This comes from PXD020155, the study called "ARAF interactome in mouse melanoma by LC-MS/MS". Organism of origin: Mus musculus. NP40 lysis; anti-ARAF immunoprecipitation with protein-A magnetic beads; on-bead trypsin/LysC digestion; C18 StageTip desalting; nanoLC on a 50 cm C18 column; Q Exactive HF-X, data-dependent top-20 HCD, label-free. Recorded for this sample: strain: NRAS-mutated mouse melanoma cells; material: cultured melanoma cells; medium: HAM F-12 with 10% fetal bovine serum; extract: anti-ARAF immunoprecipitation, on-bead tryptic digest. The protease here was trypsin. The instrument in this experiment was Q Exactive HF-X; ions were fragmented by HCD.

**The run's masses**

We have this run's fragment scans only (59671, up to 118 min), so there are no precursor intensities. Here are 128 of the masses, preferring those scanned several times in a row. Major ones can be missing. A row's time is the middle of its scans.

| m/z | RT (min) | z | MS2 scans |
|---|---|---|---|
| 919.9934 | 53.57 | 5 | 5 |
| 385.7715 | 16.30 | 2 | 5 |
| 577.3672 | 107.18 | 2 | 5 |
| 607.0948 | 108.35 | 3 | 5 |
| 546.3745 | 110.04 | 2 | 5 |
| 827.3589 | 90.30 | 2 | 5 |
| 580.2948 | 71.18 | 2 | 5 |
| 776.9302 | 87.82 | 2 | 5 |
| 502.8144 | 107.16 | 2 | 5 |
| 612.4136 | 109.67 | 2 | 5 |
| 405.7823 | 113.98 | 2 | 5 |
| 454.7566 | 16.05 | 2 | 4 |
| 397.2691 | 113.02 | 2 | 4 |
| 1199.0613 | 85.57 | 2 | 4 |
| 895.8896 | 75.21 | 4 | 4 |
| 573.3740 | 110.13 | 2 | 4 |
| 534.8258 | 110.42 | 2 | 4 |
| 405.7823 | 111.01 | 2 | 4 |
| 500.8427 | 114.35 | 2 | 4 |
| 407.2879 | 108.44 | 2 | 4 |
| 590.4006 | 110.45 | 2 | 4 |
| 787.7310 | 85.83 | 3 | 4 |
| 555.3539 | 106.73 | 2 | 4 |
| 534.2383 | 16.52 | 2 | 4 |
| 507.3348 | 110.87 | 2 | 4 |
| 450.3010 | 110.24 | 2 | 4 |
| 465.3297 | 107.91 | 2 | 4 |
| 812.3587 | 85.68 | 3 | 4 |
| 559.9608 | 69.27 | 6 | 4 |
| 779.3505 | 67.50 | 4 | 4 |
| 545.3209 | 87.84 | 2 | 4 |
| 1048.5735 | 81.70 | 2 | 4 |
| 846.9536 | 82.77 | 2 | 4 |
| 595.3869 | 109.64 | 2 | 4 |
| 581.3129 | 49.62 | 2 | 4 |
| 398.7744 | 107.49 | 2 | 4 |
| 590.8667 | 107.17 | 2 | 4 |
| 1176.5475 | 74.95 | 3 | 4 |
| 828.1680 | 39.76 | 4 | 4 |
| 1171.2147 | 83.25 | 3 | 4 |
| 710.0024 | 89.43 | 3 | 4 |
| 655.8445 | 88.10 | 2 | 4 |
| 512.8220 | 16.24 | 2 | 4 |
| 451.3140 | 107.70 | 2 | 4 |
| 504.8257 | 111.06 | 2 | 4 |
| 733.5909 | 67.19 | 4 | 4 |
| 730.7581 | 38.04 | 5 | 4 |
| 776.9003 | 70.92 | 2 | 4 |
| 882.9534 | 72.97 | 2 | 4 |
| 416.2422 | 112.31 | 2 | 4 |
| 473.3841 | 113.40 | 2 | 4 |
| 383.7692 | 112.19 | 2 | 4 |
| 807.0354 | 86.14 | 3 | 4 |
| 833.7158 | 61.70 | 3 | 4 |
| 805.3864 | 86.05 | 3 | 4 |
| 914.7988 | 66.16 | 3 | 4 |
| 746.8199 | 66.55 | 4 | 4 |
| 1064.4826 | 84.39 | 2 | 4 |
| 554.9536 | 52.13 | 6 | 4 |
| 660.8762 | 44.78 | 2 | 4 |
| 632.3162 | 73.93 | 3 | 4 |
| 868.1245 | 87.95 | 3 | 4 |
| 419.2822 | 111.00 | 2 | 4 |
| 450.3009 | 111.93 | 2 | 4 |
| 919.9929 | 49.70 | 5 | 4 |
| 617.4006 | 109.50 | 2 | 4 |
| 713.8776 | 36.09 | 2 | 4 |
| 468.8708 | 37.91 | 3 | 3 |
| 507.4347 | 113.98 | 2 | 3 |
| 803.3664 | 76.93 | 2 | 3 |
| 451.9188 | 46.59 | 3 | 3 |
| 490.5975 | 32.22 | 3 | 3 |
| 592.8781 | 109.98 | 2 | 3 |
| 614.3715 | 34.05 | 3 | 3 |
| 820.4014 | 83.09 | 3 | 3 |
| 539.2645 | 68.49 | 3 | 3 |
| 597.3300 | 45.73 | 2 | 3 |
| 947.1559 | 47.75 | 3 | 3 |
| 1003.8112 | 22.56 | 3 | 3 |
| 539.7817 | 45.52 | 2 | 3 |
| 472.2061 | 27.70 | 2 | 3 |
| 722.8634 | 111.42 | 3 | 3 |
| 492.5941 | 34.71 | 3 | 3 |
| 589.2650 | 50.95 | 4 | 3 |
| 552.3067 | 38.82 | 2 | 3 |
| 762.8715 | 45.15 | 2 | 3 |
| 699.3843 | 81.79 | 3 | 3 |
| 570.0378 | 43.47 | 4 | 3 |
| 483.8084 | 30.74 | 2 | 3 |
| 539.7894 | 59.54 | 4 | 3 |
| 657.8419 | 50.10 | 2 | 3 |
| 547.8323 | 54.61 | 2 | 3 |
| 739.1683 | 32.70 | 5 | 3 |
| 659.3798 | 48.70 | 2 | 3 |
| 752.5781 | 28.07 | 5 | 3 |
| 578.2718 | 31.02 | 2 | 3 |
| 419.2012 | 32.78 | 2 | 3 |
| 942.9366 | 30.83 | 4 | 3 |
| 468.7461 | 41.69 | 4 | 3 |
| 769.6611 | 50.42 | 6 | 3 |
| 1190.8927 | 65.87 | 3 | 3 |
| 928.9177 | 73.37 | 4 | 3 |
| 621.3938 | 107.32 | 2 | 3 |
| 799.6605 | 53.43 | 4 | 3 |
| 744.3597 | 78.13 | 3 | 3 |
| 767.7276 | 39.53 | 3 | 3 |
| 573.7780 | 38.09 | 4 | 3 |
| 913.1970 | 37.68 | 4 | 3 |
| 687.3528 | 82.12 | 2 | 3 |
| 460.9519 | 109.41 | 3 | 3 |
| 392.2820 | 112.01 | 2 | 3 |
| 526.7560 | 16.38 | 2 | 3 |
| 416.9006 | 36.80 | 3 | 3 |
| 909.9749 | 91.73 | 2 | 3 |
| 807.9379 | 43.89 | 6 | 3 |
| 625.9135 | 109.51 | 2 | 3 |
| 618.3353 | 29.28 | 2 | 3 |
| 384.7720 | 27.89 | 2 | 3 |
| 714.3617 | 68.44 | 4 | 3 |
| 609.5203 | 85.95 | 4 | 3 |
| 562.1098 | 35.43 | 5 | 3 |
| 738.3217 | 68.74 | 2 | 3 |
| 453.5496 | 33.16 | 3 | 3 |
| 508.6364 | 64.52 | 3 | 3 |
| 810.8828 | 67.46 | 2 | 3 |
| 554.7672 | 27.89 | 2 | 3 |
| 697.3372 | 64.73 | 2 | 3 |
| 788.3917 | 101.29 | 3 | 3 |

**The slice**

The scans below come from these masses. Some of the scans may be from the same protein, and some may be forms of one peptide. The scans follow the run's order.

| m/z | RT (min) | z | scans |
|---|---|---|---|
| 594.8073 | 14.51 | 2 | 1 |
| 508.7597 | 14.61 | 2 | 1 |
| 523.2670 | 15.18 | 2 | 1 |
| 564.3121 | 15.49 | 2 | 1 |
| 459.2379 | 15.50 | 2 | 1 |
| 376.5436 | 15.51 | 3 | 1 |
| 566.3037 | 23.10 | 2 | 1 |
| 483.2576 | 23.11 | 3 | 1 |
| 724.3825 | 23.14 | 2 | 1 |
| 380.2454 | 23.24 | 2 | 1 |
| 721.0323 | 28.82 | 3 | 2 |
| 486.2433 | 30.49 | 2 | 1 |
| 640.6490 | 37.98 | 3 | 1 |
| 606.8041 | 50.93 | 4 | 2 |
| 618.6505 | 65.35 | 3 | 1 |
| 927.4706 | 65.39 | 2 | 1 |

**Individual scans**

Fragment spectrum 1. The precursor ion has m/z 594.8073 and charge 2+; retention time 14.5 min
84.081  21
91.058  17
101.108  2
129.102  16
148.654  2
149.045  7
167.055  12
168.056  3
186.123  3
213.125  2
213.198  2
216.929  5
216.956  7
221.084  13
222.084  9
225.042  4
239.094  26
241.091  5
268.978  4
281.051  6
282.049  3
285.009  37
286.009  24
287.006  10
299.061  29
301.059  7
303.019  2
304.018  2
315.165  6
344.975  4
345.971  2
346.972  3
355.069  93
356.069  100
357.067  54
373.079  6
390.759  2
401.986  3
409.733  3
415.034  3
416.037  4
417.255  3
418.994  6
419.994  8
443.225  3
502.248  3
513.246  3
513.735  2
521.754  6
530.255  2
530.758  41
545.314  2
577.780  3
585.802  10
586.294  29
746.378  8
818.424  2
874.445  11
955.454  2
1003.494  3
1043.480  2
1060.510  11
Peak identities:
417.255,y3 +NRK
545.314,y4 +Q
874.445,y8
1003.494,y9 +E
502.248,y9^2
1060.510,y10 +G
530.758,y10^2
186.123,b2 +KG
315.165,b3 +E
443.225,b5 +GA
530.255,b6 +S
521.754,b10^2
129.102,y1-18
1043.480,y10-17
101.108,a1
585.802,parent-18^2
586.294,parent-17^2
84.081,Imm-K-17
Sequence: KGEGASNQNRK
Certainty: 99%
From: Ribosome-binding protein 1 (Rrbp1, Q99PL5)

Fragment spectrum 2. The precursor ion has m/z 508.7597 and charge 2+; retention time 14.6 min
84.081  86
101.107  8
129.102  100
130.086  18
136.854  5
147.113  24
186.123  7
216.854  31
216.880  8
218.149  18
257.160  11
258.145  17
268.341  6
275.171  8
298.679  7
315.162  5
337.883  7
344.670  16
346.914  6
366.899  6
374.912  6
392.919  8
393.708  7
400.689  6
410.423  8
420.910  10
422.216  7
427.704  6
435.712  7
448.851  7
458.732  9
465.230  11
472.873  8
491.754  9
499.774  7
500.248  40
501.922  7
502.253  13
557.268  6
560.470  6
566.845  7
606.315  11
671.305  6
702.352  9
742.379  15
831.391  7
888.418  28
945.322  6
Peak identities:
147.113,y1 +K
218.149,y2 +A
702.352,y7
831.391,y8 +E
888.418,y9 +G
186.123,b2 +KG
315.162,b3 +E
557.268,b6 +GGQ
671.305,b7 +N
435.712,b9^2 +QA
129.102,y1-18
130.086,y1-17
101.107,a1
500.248,parent-17^2
84.081,Imm-K-17
Sequence: KGEGGQNQAK
Certainty: 99%
From: Ribosome-binding protein 1 (Rrbp1, Q99PL5)

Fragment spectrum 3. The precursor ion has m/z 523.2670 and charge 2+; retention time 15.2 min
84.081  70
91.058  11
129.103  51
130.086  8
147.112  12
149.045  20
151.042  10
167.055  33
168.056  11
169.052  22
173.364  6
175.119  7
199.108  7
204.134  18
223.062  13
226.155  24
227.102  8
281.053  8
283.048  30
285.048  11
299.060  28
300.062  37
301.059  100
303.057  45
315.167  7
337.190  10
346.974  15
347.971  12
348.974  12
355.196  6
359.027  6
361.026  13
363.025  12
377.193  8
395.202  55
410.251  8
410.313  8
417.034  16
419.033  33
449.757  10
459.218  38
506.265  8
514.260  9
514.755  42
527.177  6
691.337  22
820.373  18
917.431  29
Peak identities:
147.112,y1 +K
204.134,y2 +G
691.337,y7
820.373,y8 +E
917.431,y9 +P
459.218,y9^2
226.155,b2 +KP
355.196,b3 +E
129.103,y1-18
130.086,y1-17
315.167,y3-17
337.190,b3-18
514.260,parent-18^2
514.755,parent-17^2
84.081,Imm-K-17
Sequence: KPEGTSNQGK
Certainty: 99%
From: Ribosome-binding protein 1 (Rrbp1, Q99PL5)

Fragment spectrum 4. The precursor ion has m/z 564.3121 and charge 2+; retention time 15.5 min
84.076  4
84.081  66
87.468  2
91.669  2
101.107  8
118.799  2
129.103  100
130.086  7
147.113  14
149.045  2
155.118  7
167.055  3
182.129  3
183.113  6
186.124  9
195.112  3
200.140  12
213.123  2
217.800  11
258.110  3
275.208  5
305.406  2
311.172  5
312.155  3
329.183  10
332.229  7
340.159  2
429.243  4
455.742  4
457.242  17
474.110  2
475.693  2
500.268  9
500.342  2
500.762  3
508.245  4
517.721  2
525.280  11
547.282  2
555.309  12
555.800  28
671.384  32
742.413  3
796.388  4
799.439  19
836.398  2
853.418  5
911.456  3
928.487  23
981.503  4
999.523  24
Peak identities:
147.113,y1 +K
275.208,y2 +K
332.229,y3 +G
671.384,y6 +PNQ
799.439,y8 +GA
928.487,y9 +E
999.523,y10 +A
500.268,y10^2
200.140,b2 +KA
329.183,b3 +E
457.242,b5 +GA
796.388,b8 +PNQ
853.418,b9 +G
129.103,y1-18
130.086,y1-17
911.456,y9-17
455.742,y9-18^2
182.129,b2-18
183.113,b2-17
311.172,b3-18
312.155,b3-17
836.398,b9-17
101.107,a1
429.243,a5
555.309,parent-18^2
555.800,parent-17^2
186.124,internal GK
258.110,internal AEG
525.280,internal PNQGK
84.081,Imm-K-17
Sequence: KAEGAPNQGKK
Certainty: 99%
From: Ribosome-binding protein 1 (Rrbp1, Q99PL5)

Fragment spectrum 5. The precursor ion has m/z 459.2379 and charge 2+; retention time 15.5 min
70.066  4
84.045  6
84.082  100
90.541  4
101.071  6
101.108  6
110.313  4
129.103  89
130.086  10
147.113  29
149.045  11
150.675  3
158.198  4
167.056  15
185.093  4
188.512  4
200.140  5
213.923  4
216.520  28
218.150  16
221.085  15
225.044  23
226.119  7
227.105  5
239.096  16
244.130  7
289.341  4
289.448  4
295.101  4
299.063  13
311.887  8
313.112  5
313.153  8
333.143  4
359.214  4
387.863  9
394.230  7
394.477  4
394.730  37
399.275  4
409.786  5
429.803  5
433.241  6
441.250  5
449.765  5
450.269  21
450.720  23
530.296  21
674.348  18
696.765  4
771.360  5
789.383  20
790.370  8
Peak identities:
147.113,y1 +K
218.150,y2 +A
433.241,y4 +SQ
530.296,y5 +P
674.348,y7 +GS
789.383,y8 +D
244.130,b2 +KD
771.360,b8
129.103,y1-18
130.086,y1-17
200.140,y2-18
226.119,b2-18
227.105,b2-17
101.108,a1
450.720,parent-17^2
313.153,internal PSQ
70.066,Imm-P
84.045,Imm-Q-17
84.082,Imm-K-17
101.071,Imm-Q
Sequence: KDGSPSQAK
Certainty: 99%
From: Ribosome-binding protein 1 (Rrbp1, Q99PL5)

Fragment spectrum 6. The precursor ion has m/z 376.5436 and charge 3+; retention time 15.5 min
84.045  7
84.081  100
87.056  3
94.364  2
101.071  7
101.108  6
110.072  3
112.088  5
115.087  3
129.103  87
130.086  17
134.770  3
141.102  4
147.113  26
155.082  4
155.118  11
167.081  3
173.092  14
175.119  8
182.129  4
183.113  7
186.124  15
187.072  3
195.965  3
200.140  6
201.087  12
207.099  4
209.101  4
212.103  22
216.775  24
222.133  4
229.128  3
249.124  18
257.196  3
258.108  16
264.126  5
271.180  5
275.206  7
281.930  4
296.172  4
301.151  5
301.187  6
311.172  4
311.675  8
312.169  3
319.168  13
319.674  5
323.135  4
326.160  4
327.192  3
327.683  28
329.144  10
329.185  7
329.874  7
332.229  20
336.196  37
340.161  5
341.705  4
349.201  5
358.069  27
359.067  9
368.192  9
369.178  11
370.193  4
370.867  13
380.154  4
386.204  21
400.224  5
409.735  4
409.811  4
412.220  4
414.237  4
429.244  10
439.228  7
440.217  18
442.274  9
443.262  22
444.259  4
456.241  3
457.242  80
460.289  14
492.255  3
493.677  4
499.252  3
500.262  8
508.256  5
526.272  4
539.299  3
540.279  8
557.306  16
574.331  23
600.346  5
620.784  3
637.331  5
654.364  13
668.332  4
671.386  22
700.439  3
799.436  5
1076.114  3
The same neutral mass as scan 4, at another charge and at about the same time. The peaks in common include scan 4's b3, b5, y1, y2, y3, y6, y8 and y10^2.
Peak identities:
147.113,y1 +K
275.206,y2 +K
332.229,y3 +G
460.289,y4 +Q
574.331,y5 +N
671.386,y6 +P
336.196,y6^2
799.436,y8 +GA
400.224,y8^2
500.262,y10^2 +AE
200.140,b2 +KA
329.185,b3 +E
386.204,b4 +G
457.242,b5 +A
229.128,b5^2
668.332,b7 +PN
129.103,y1-18
130.086,y1-17
257.196,y2-18
443.262,y4-17
222.133,y4-17^2
557.306,y5-17
654.364,y6-17
327.683,y6-17^2
182.129,b2-18
183.113,b2-17
311.172,b3-18
368.192,b4-18
369.178,b4-17
439.228,b5-18
440.217,b5-17
326.160,b7-17^2
101.108,a1
301.187,a3
429.244,a5
370.867,parent-17^3
173.092,internal AE-28
186.124,internal GK
187.072,internal EG
201.087,internal AE
212.103,internal PN
258.108,internal AEG
329.144,internal AEGA
340.161,internal PNQ
84.045,Imm-E-18
84.081,Imm-K-17
87.056,Imm-N
101.071,Imm-Q
Sequence: KAEGAPNQGKK
Certainty: 99%
From: Ribosome-binding protein 1 (Rrbp1, Q99PL5)

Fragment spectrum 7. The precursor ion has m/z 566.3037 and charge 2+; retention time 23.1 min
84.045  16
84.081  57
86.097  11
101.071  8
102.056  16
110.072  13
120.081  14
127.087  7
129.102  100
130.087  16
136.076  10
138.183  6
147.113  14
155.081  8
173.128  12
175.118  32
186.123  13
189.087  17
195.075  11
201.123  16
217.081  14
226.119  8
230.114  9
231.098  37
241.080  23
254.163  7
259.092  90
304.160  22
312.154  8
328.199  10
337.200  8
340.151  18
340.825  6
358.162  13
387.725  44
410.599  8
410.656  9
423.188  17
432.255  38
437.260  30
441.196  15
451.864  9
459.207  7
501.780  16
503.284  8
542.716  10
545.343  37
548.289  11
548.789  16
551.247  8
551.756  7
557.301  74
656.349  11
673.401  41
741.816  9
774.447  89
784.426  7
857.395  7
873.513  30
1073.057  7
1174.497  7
Peak identities:
175.118,y1 +R
304.160,y2 +E
432.255,y3 +K
545.343,y4 +L
673.401,y5 +Q
337.200,y5^2
774.447,y6 +T
387.725,y6^2
873.513,y7 +V
437.260,y7^2
501.780,y8^2 +E
259.092,b2 +EE
358.162,b3 +V
459.207,b4 +T
328.199,y5-18^2
241.080,b2-18
340.151,b3-18
441.196,b4-18
102.056,a1
231.098,a2
557.301,parent-18^2
173.128,internal VT-28
201.123,internal VT
230.114,internal TQ
84.045,Imm-E-18
84.081,Imm-K-17
86.097,Imm-L/I
101.071,Imm-Q
Sequence: EEVTQLKER
Certainty: 99%
From: a variant or close relative of Ribosome-binding protein 1 (Rrbp1, Q99PL5)

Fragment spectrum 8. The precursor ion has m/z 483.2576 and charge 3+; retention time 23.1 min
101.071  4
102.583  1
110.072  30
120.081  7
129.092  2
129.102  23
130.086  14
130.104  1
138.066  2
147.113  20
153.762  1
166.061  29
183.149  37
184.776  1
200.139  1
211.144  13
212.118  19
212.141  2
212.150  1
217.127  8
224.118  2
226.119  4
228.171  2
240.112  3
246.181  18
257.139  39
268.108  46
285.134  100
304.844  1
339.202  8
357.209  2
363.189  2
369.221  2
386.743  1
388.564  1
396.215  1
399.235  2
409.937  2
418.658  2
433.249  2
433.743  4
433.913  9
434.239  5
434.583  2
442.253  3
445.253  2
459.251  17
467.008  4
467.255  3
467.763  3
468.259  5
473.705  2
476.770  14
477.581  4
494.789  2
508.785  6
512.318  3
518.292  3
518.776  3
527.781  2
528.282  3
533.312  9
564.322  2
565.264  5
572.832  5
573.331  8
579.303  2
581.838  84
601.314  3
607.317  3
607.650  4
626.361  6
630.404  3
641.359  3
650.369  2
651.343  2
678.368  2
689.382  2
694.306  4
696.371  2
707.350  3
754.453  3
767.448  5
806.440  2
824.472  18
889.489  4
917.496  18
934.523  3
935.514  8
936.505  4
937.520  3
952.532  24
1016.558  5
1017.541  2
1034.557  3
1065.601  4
Peak identities:
147.113,y1 +K
363.189,y3 +SE
565.264,y5 +MA
694.306,y6 +E
399.235,b3 +LRE
512.318,b4 +L
626.361,b5 +N
754.453,b6 +K
442.253,b7^2 +E
129.102,y1-18
130.086,y1-17
369.221,b6-17^2
433.249,b7-18^2
433.743,b7-17^2
477.581,parent-17^3
130.104,y1-18 isotope
Sequence: LRELNKEMASEK
Certainty: 90%
From: Ribosome-binding protein 1 (Rrbp1, Q99PL5)

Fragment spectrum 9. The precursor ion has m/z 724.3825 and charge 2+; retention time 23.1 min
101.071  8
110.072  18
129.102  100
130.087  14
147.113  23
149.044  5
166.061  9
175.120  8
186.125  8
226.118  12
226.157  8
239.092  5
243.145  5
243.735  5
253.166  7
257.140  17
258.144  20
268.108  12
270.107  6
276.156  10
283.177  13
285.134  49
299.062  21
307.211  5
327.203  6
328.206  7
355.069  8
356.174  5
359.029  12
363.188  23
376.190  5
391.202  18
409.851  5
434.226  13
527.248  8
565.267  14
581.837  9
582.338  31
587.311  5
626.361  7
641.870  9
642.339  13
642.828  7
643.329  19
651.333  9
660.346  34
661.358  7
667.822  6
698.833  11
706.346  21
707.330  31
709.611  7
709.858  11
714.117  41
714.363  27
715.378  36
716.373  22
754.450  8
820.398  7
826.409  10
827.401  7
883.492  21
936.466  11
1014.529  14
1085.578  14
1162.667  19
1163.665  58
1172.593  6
The same neutral mass as scan 8, at another charge and at about the same time. Shared peaks include scan 8's b5, b6, y1, y3 and y5.
Peak identities:
147.113,y1 +K
276.156,y2 +E
363.188,y3 +S
434.226,y4 +A
565.267,y5 +M
626.361,b5
754.450,b6 +K
883.492,b7 +E
1014.529,b8 +M
1085.578,b9 +A
1172.593,b10 +S
651.333,b11^2 +E
129.102,y1-18
130.087,y1-17
258.144,y2-18
253.166,b2-17
642.828,b11-17^2
715.378,parent-18^2
Sequence: LRELNKEMASEK
Certainty: 99%
From: Ribosome-binding protein 1 (Rrbp1, Q99PL5)

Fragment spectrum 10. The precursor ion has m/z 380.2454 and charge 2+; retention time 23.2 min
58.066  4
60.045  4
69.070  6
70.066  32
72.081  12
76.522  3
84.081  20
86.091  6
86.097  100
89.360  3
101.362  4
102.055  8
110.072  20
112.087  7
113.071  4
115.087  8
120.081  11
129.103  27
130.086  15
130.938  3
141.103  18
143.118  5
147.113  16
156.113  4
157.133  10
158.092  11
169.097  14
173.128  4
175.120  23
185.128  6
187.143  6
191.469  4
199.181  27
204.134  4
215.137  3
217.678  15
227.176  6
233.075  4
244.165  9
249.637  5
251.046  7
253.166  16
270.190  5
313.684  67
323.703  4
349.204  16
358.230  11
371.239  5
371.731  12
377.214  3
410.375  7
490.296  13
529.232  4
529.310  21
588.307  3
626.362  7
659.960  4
Peak identities: -
Sequence: unassigned

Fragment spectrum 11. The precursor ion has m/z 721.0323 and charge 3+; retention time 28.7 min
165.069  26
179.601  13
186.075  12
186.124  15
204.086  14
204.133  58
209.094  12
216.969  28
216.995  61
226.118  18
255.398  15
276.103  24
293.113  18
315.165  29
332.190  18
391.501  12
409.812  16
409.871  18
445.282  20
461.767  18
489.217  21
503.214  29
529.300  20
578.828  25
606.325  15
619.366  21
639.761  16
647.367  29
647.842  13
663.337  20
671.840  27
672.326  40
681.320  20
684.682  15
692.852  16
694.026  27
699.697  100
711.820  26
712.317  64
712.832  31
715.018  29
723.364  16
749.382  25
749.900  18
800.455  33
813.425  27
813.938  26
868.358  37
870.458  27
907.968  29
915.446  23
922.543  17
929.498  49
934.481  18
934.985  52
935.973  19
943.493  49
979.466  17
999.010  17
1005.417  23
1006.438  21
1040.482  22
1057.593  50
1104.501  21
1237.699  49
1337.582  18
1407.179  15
Peak identities:
204.133,y2 +GK
332.190,y3 +Q
445.282,y4 +L
800.455,y7 +VQQ
929.498,y8 +E
1057.593,y9 +K
529.300,y9^2
578.828,y10^2 +V
647.367,y11^2 +H
907.968,y15^2
943.493,y16^2 +A
276.103,b2 +M[Oxidation]Q
868.358,b7
1005.417,b8 +H
503.214,b8^2
1104.501,b9 +V
681.320,b11^2 +KE
915.446,b15^2
979.466,b16^2 +Q
186.124,y2-18
315.165,y3-17
934.481,y16-18^2
934.985,y16-17^2
999.010,y17-17^2
1040.482,b9-64
699.697,parent-64^3
715.018,parent-18^3
Sequence: M[Oxidation]QASYRDHVKEVQQLQGK
Certainty: 99%
From: Ribosome-binding protein 1 (Rrbp1, Q99PL5)

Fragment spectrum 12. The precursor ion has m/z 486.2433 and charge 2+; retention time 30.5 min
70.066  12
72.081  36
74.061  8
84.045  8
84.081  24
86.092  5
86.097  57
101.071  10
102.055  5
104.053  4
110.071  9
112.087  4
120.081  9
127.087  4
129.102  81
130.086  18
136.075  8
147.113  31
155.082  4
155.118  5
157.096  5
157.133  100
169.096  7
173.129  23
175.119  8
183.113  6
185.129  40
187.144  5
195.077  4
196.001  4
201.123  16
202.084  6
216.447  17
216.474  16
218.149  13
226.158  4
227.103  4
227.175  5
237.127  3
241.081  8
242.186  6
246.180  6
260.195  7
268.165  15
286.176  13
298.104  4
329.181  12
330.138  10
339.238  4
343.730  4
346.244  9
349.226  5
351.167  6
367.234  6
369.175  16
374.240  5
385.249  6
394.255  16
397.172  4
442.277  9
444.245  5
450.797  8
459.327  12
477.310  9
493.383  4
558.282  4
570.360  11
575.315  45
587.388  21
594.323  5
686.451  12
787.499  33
Peak identities:
147.113,y1 +K
246.180,y2 +V
374.240,y3 +Q
575.315,y5 +SN
241.081,b2 +[Gln->pyro-Glu]-QE
298.104,b3 +G
397.172,b4 +V
129.102,y1-18
130.086,y1-17
558.282,y5-17
329.181,y6-17^2
84.045,a1
369.175,a4
72.081,Imm-V
84.081,Imm-K-17
101.071,Imm-Q
102.055,Imm-E
Sequence: [Gln->pyro-Glu]-QEGVSNQVK
Certainty: 99%
From: Ribosome-binding protein 1 (Rrbp1, Q99PL5)
Probably mixed in: ALTVQLKAK (2+), giving b2 185.129, y2 218.149, b3 286.176, y3 346.244, y4 459.327, y5 587.388, y6 686.451, y7 787.499

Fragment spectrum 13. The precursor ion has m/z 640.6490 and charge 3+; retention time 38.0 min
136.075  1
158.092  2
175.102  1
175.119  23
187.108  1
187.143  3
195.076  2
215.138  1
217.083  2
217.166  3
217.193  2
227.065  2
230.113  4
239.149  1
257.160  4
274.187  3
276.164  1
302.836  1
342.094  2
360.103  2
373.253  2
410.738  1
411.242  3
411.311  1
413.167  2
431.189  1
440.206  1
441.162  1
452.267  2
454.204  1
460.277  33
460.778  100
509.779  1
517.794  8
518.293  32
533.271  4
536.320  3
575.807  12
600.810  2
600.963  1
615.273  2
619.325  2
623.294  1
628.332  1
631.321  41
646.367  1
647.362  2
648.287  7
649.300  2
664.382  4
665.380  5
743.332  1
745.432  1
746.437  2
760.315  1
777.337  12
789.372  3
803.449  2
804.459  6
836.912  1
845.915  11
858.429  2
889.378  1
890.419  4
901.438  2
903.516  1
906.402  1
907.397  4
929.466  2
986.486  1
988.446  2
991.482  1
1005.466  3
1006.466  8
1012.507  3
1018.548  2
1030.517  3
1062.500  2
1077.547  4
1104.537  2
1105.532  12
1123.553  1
Peak identities:
175.119,y1 +R
276.164,y2 +T
533.271,y4 +EQ
648.287,y5 +D
777.337,y6 +E
890.419,y7 +L
991.482,y8 +T
1062.500,y9 +A
789.372,y13^2
845.915,y14^2 +L
230.113,b2 +TQ
628.332,b5 +LER
858.429,b7 +TE
929.466,b8 +A
1030.517,b9 +T
158.092,y1-17
760.315,y6-17
836.912,y14-18^2
901.438,y15-17^2
1012.507,b9-18
Sequence: TQLERTEATLEDEQTR
Certainty: 99%
From: a variant or close relative of Ribosome-binding protein 1 (Rrbp1, Q99PL5)
Probably mixed in: EDDVRQYVVR (2+), giving y2 274.187, b3 360.103, y3 373.253, y4 536.320, b5 615.273, b6 743.332, b8 1005.466

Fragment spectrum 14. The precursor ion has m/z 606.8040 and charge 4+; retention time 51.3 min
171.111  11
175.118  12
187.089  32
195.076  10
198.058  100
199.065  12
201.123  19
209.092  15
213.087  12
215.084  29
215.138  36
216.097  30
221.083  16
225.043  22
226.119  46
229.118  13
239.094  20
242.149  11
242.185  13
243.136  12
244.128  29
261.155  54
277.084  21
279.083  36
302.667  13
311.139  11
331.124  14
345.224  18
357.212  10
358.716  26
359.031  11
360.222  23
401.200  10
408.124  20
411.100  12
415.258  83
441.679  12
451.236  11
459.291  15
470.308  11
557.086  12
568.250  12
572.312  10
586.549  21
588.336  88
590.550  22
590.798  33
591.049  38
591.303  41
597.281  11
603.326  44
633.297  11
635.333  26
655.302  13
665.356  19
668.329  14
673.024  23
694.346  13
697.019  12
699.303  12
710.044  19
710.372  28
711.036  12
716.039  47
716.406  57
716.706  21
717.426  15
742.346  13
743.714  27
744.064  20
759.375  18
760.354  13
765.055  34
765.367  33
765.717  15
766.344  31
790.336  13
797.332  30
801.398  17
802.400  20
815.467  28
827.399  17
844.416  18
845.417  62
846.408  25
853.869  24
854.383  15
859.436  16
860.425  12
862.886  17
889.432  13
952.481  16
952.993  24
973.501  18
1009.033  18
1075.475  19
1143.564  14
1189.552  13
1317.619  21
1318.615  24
Peak identities:
261.155,y2 +NK
360.222,y3 +V
459.291,y4 +V
588.336,y5 +E
358.716,y6^2 +K
415.258,y7^2 +L
952.481,y16^2
635.333,y16^3
1009.033,y17^2 +I
673.024,y17^3
716.039,y18^3 +E
765.055,y19^3 +M[Oxidation]
279.083,b2 +MM[Oxidation]
408.124,b3 +E
633.297,b10^2
244.128,y2-17
215.084,b2-64
590.798,parent-64^4
331.124,internal TND
357.212,internal DLK
591.049,parent-64^4 isotope
591.303,parent-64^4 2nd isotope
Sequence: MM[Oxidation]EIMTREVQTNDLKEVVNK
Certainty: 75%
Alternative assignments: M[Oxidation]MEIMTREVQTNDLKEVVNK - 20%
Localization is not certain.
From: Small ribosomal subunit protein eS1 (Rps3a, P97351)

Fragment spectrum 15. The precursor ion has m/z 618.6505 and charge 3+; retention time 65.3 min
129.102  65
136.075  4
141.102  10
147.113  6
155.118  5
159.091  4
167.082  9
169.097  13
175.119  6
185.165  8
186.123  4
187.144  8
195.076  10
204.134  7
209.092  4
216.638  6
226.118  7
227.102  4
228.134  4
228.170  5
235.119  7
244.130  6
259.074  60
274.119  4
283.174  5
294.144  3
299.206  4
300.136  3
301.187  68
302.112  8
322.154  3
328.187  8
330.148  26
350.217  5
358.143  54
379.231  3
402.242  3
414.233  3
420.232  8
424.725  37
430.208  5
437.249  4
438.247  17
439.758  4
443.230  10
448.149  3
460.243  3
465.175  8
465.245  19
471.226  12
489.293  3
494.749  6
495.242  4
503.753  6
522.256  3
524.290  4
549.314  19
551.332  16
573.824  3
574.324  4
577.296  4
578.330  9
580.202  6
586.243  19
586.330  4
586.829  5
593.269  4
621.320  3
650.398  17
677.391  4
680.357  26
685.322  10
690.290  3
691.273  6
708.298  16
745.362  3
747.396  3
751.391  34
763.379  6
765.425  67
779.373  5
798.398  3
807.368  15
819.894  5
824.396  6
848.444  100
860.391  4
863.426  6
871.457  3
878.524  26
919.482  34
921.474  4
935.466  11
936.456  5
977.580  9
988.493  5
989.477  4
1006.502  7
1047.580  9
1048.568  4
Peak identities:
175.119,y1 +R
402.242,y3 +NI
549.314,y4 +F
680.357,y5 +M
751.391,y6 +A
848.444,y7 +P
424.725,y7^2
919.482,y8 +A
460.243,y8^2
1047.580,y9 +K
524.290,y9^2
573.824,y10^2 +V
863.426,y14^2
244.130,b2 +KD
430.208,b3 +W
593.269,b4 +Y
708.298,b5 +D
807.368,b6 +V
935.466,b7 +K
1006.502,b8 +A
503.753,b8^2
226.118,b2-18
227.102,b2-17
690.290,b5-18
691.273,b5-17
988.493,b8-18
989.477,b8-17
494.749,b8-18^2
495.242,b8-17^2
779.373,a6
299.206,internal VKA
300.136,internal PAM
414.233,internal DVKA
465.175,internal DWY
580.202,internal DWYD
136.075,Imm-Y
159.091,Imm-W
574.324,y10^2 isotope
Sequence: KDWYDVKAPAMFNIR
Certainty: 99%
From: Small ribosomal subunit protein eS1 (Rps3a, P97351)

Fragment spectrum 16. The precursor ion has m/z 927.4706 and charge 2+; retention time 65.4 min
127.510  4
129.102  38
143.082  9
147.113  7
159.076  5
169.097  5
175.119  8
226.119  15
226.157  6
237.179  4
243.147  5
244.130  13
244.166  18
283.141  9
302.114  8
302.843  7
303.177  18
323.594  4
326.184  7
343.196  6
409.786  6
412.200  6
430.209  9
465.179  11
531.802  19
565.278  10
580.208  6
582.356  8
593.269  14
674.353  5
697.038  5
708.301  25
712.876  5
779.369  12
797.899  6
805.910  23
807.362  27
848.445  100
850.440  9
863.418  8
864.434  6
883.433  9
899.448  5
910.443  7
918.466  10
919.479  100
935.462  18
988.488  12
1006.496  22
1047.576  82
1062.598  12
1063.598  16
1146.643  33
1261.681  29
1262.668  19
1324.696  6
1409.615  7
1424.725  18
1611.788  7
The same neutral mass as scan 15, at another charge and at about the same time. Shared peaks include that scan's b6, b7, b8, y1, y7, y8, y9 and y14^2.
Peak identities:
175.119,y1 +R
848.445,y7
919.479,y8 +A
1047.576,y9 +K
1146.643,y10 +V
1261.681,y11 +D
1424.725,y12 +Y
712.876,y12^2
805.910,y13^2 +W
863.418,y14^2 +D
244.130,b2 +KD
430.209,b3 +W
593.269,b4 +Y
708.301,b5 +D
807.362,b6 +V
935.462,b7 +K
1006.496,b8 +A
226.119,b2-18
412.200,b3-18
988.488,b8-18
565.278,a4
779.369,a6
918.466,parent-18^2
169.097,internal AP
302.114,internal DW
343.196,internal DVK
465.179,internal DWY
580.208,internal DWYD
Sequence: KDWYDVKAPAMFNIR
Certainty: 99%
From: Small ribosomal subunit protein eS1 (Rps3a, P97351)

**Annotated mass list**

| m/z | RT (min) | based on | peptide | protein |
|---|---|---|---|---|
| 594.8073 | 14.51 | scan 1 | KGEGASNQNRK | Rrbp1 |
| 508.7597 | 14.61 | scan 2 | KGEGGQNQAK | Rrbp1 |
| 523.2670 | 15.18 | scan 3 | KPEGTSNQGK | Rrbp1 |
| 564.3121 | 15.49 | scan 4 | KAEGAPNQGKK | Rrbp1 |
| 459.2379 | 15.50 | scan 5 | KDGSPSQAK | Rrbp1 |
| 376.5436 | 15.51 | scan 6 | KAEGAPNQGKK | Rrbp1 |
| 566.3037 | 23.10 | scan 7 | EEVTQLKER | a variant or close relative of Rrbp1 |
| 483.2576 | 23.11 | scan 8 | LRELNKEMASEK | Rrbp1 |
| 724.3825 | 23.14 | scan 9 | LRELNKEMASEK | Rrbp1 |
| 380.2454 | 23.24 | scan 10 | unknown | - |
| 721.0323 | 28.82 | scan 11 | M[Oxidation]QASYRDHVKEVQQLQGK | Rrbp1 |
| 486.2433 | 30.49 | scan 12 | [Gln->pyro-Glu]-QEGVSNQVK | Rrbp1 |
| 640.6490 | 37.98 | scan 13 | TQLERTEATLEDEQTR | a variant or close relative of Rrbp1 |
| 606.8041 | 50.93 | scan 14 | MM[Oxidation]EIMTREVQTNDLKEVVNK (site uncertain) | Rps3a |
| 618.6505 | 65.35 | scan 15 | KDWYDVKAPAMFNIR | Rps3a |
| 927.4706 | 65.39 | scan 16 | KDWYDVKAPAMFNIR | Rps3a |

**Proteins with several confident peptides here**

- Scans 1, 2, 3, 4, 5, 6, 7, 8, 9, 11, 12 and 13: 10 peptides of Ribosome-binding protein 1 (Rrbp1, Q99PL5) or of its close relatives.
- Scans 14, 15 and 16: 2 peptides of Small ribosomal subunit protein eS1 (Rps3a, P97351). These scans cover residues 28-42 and 168-187 of its 264 residues.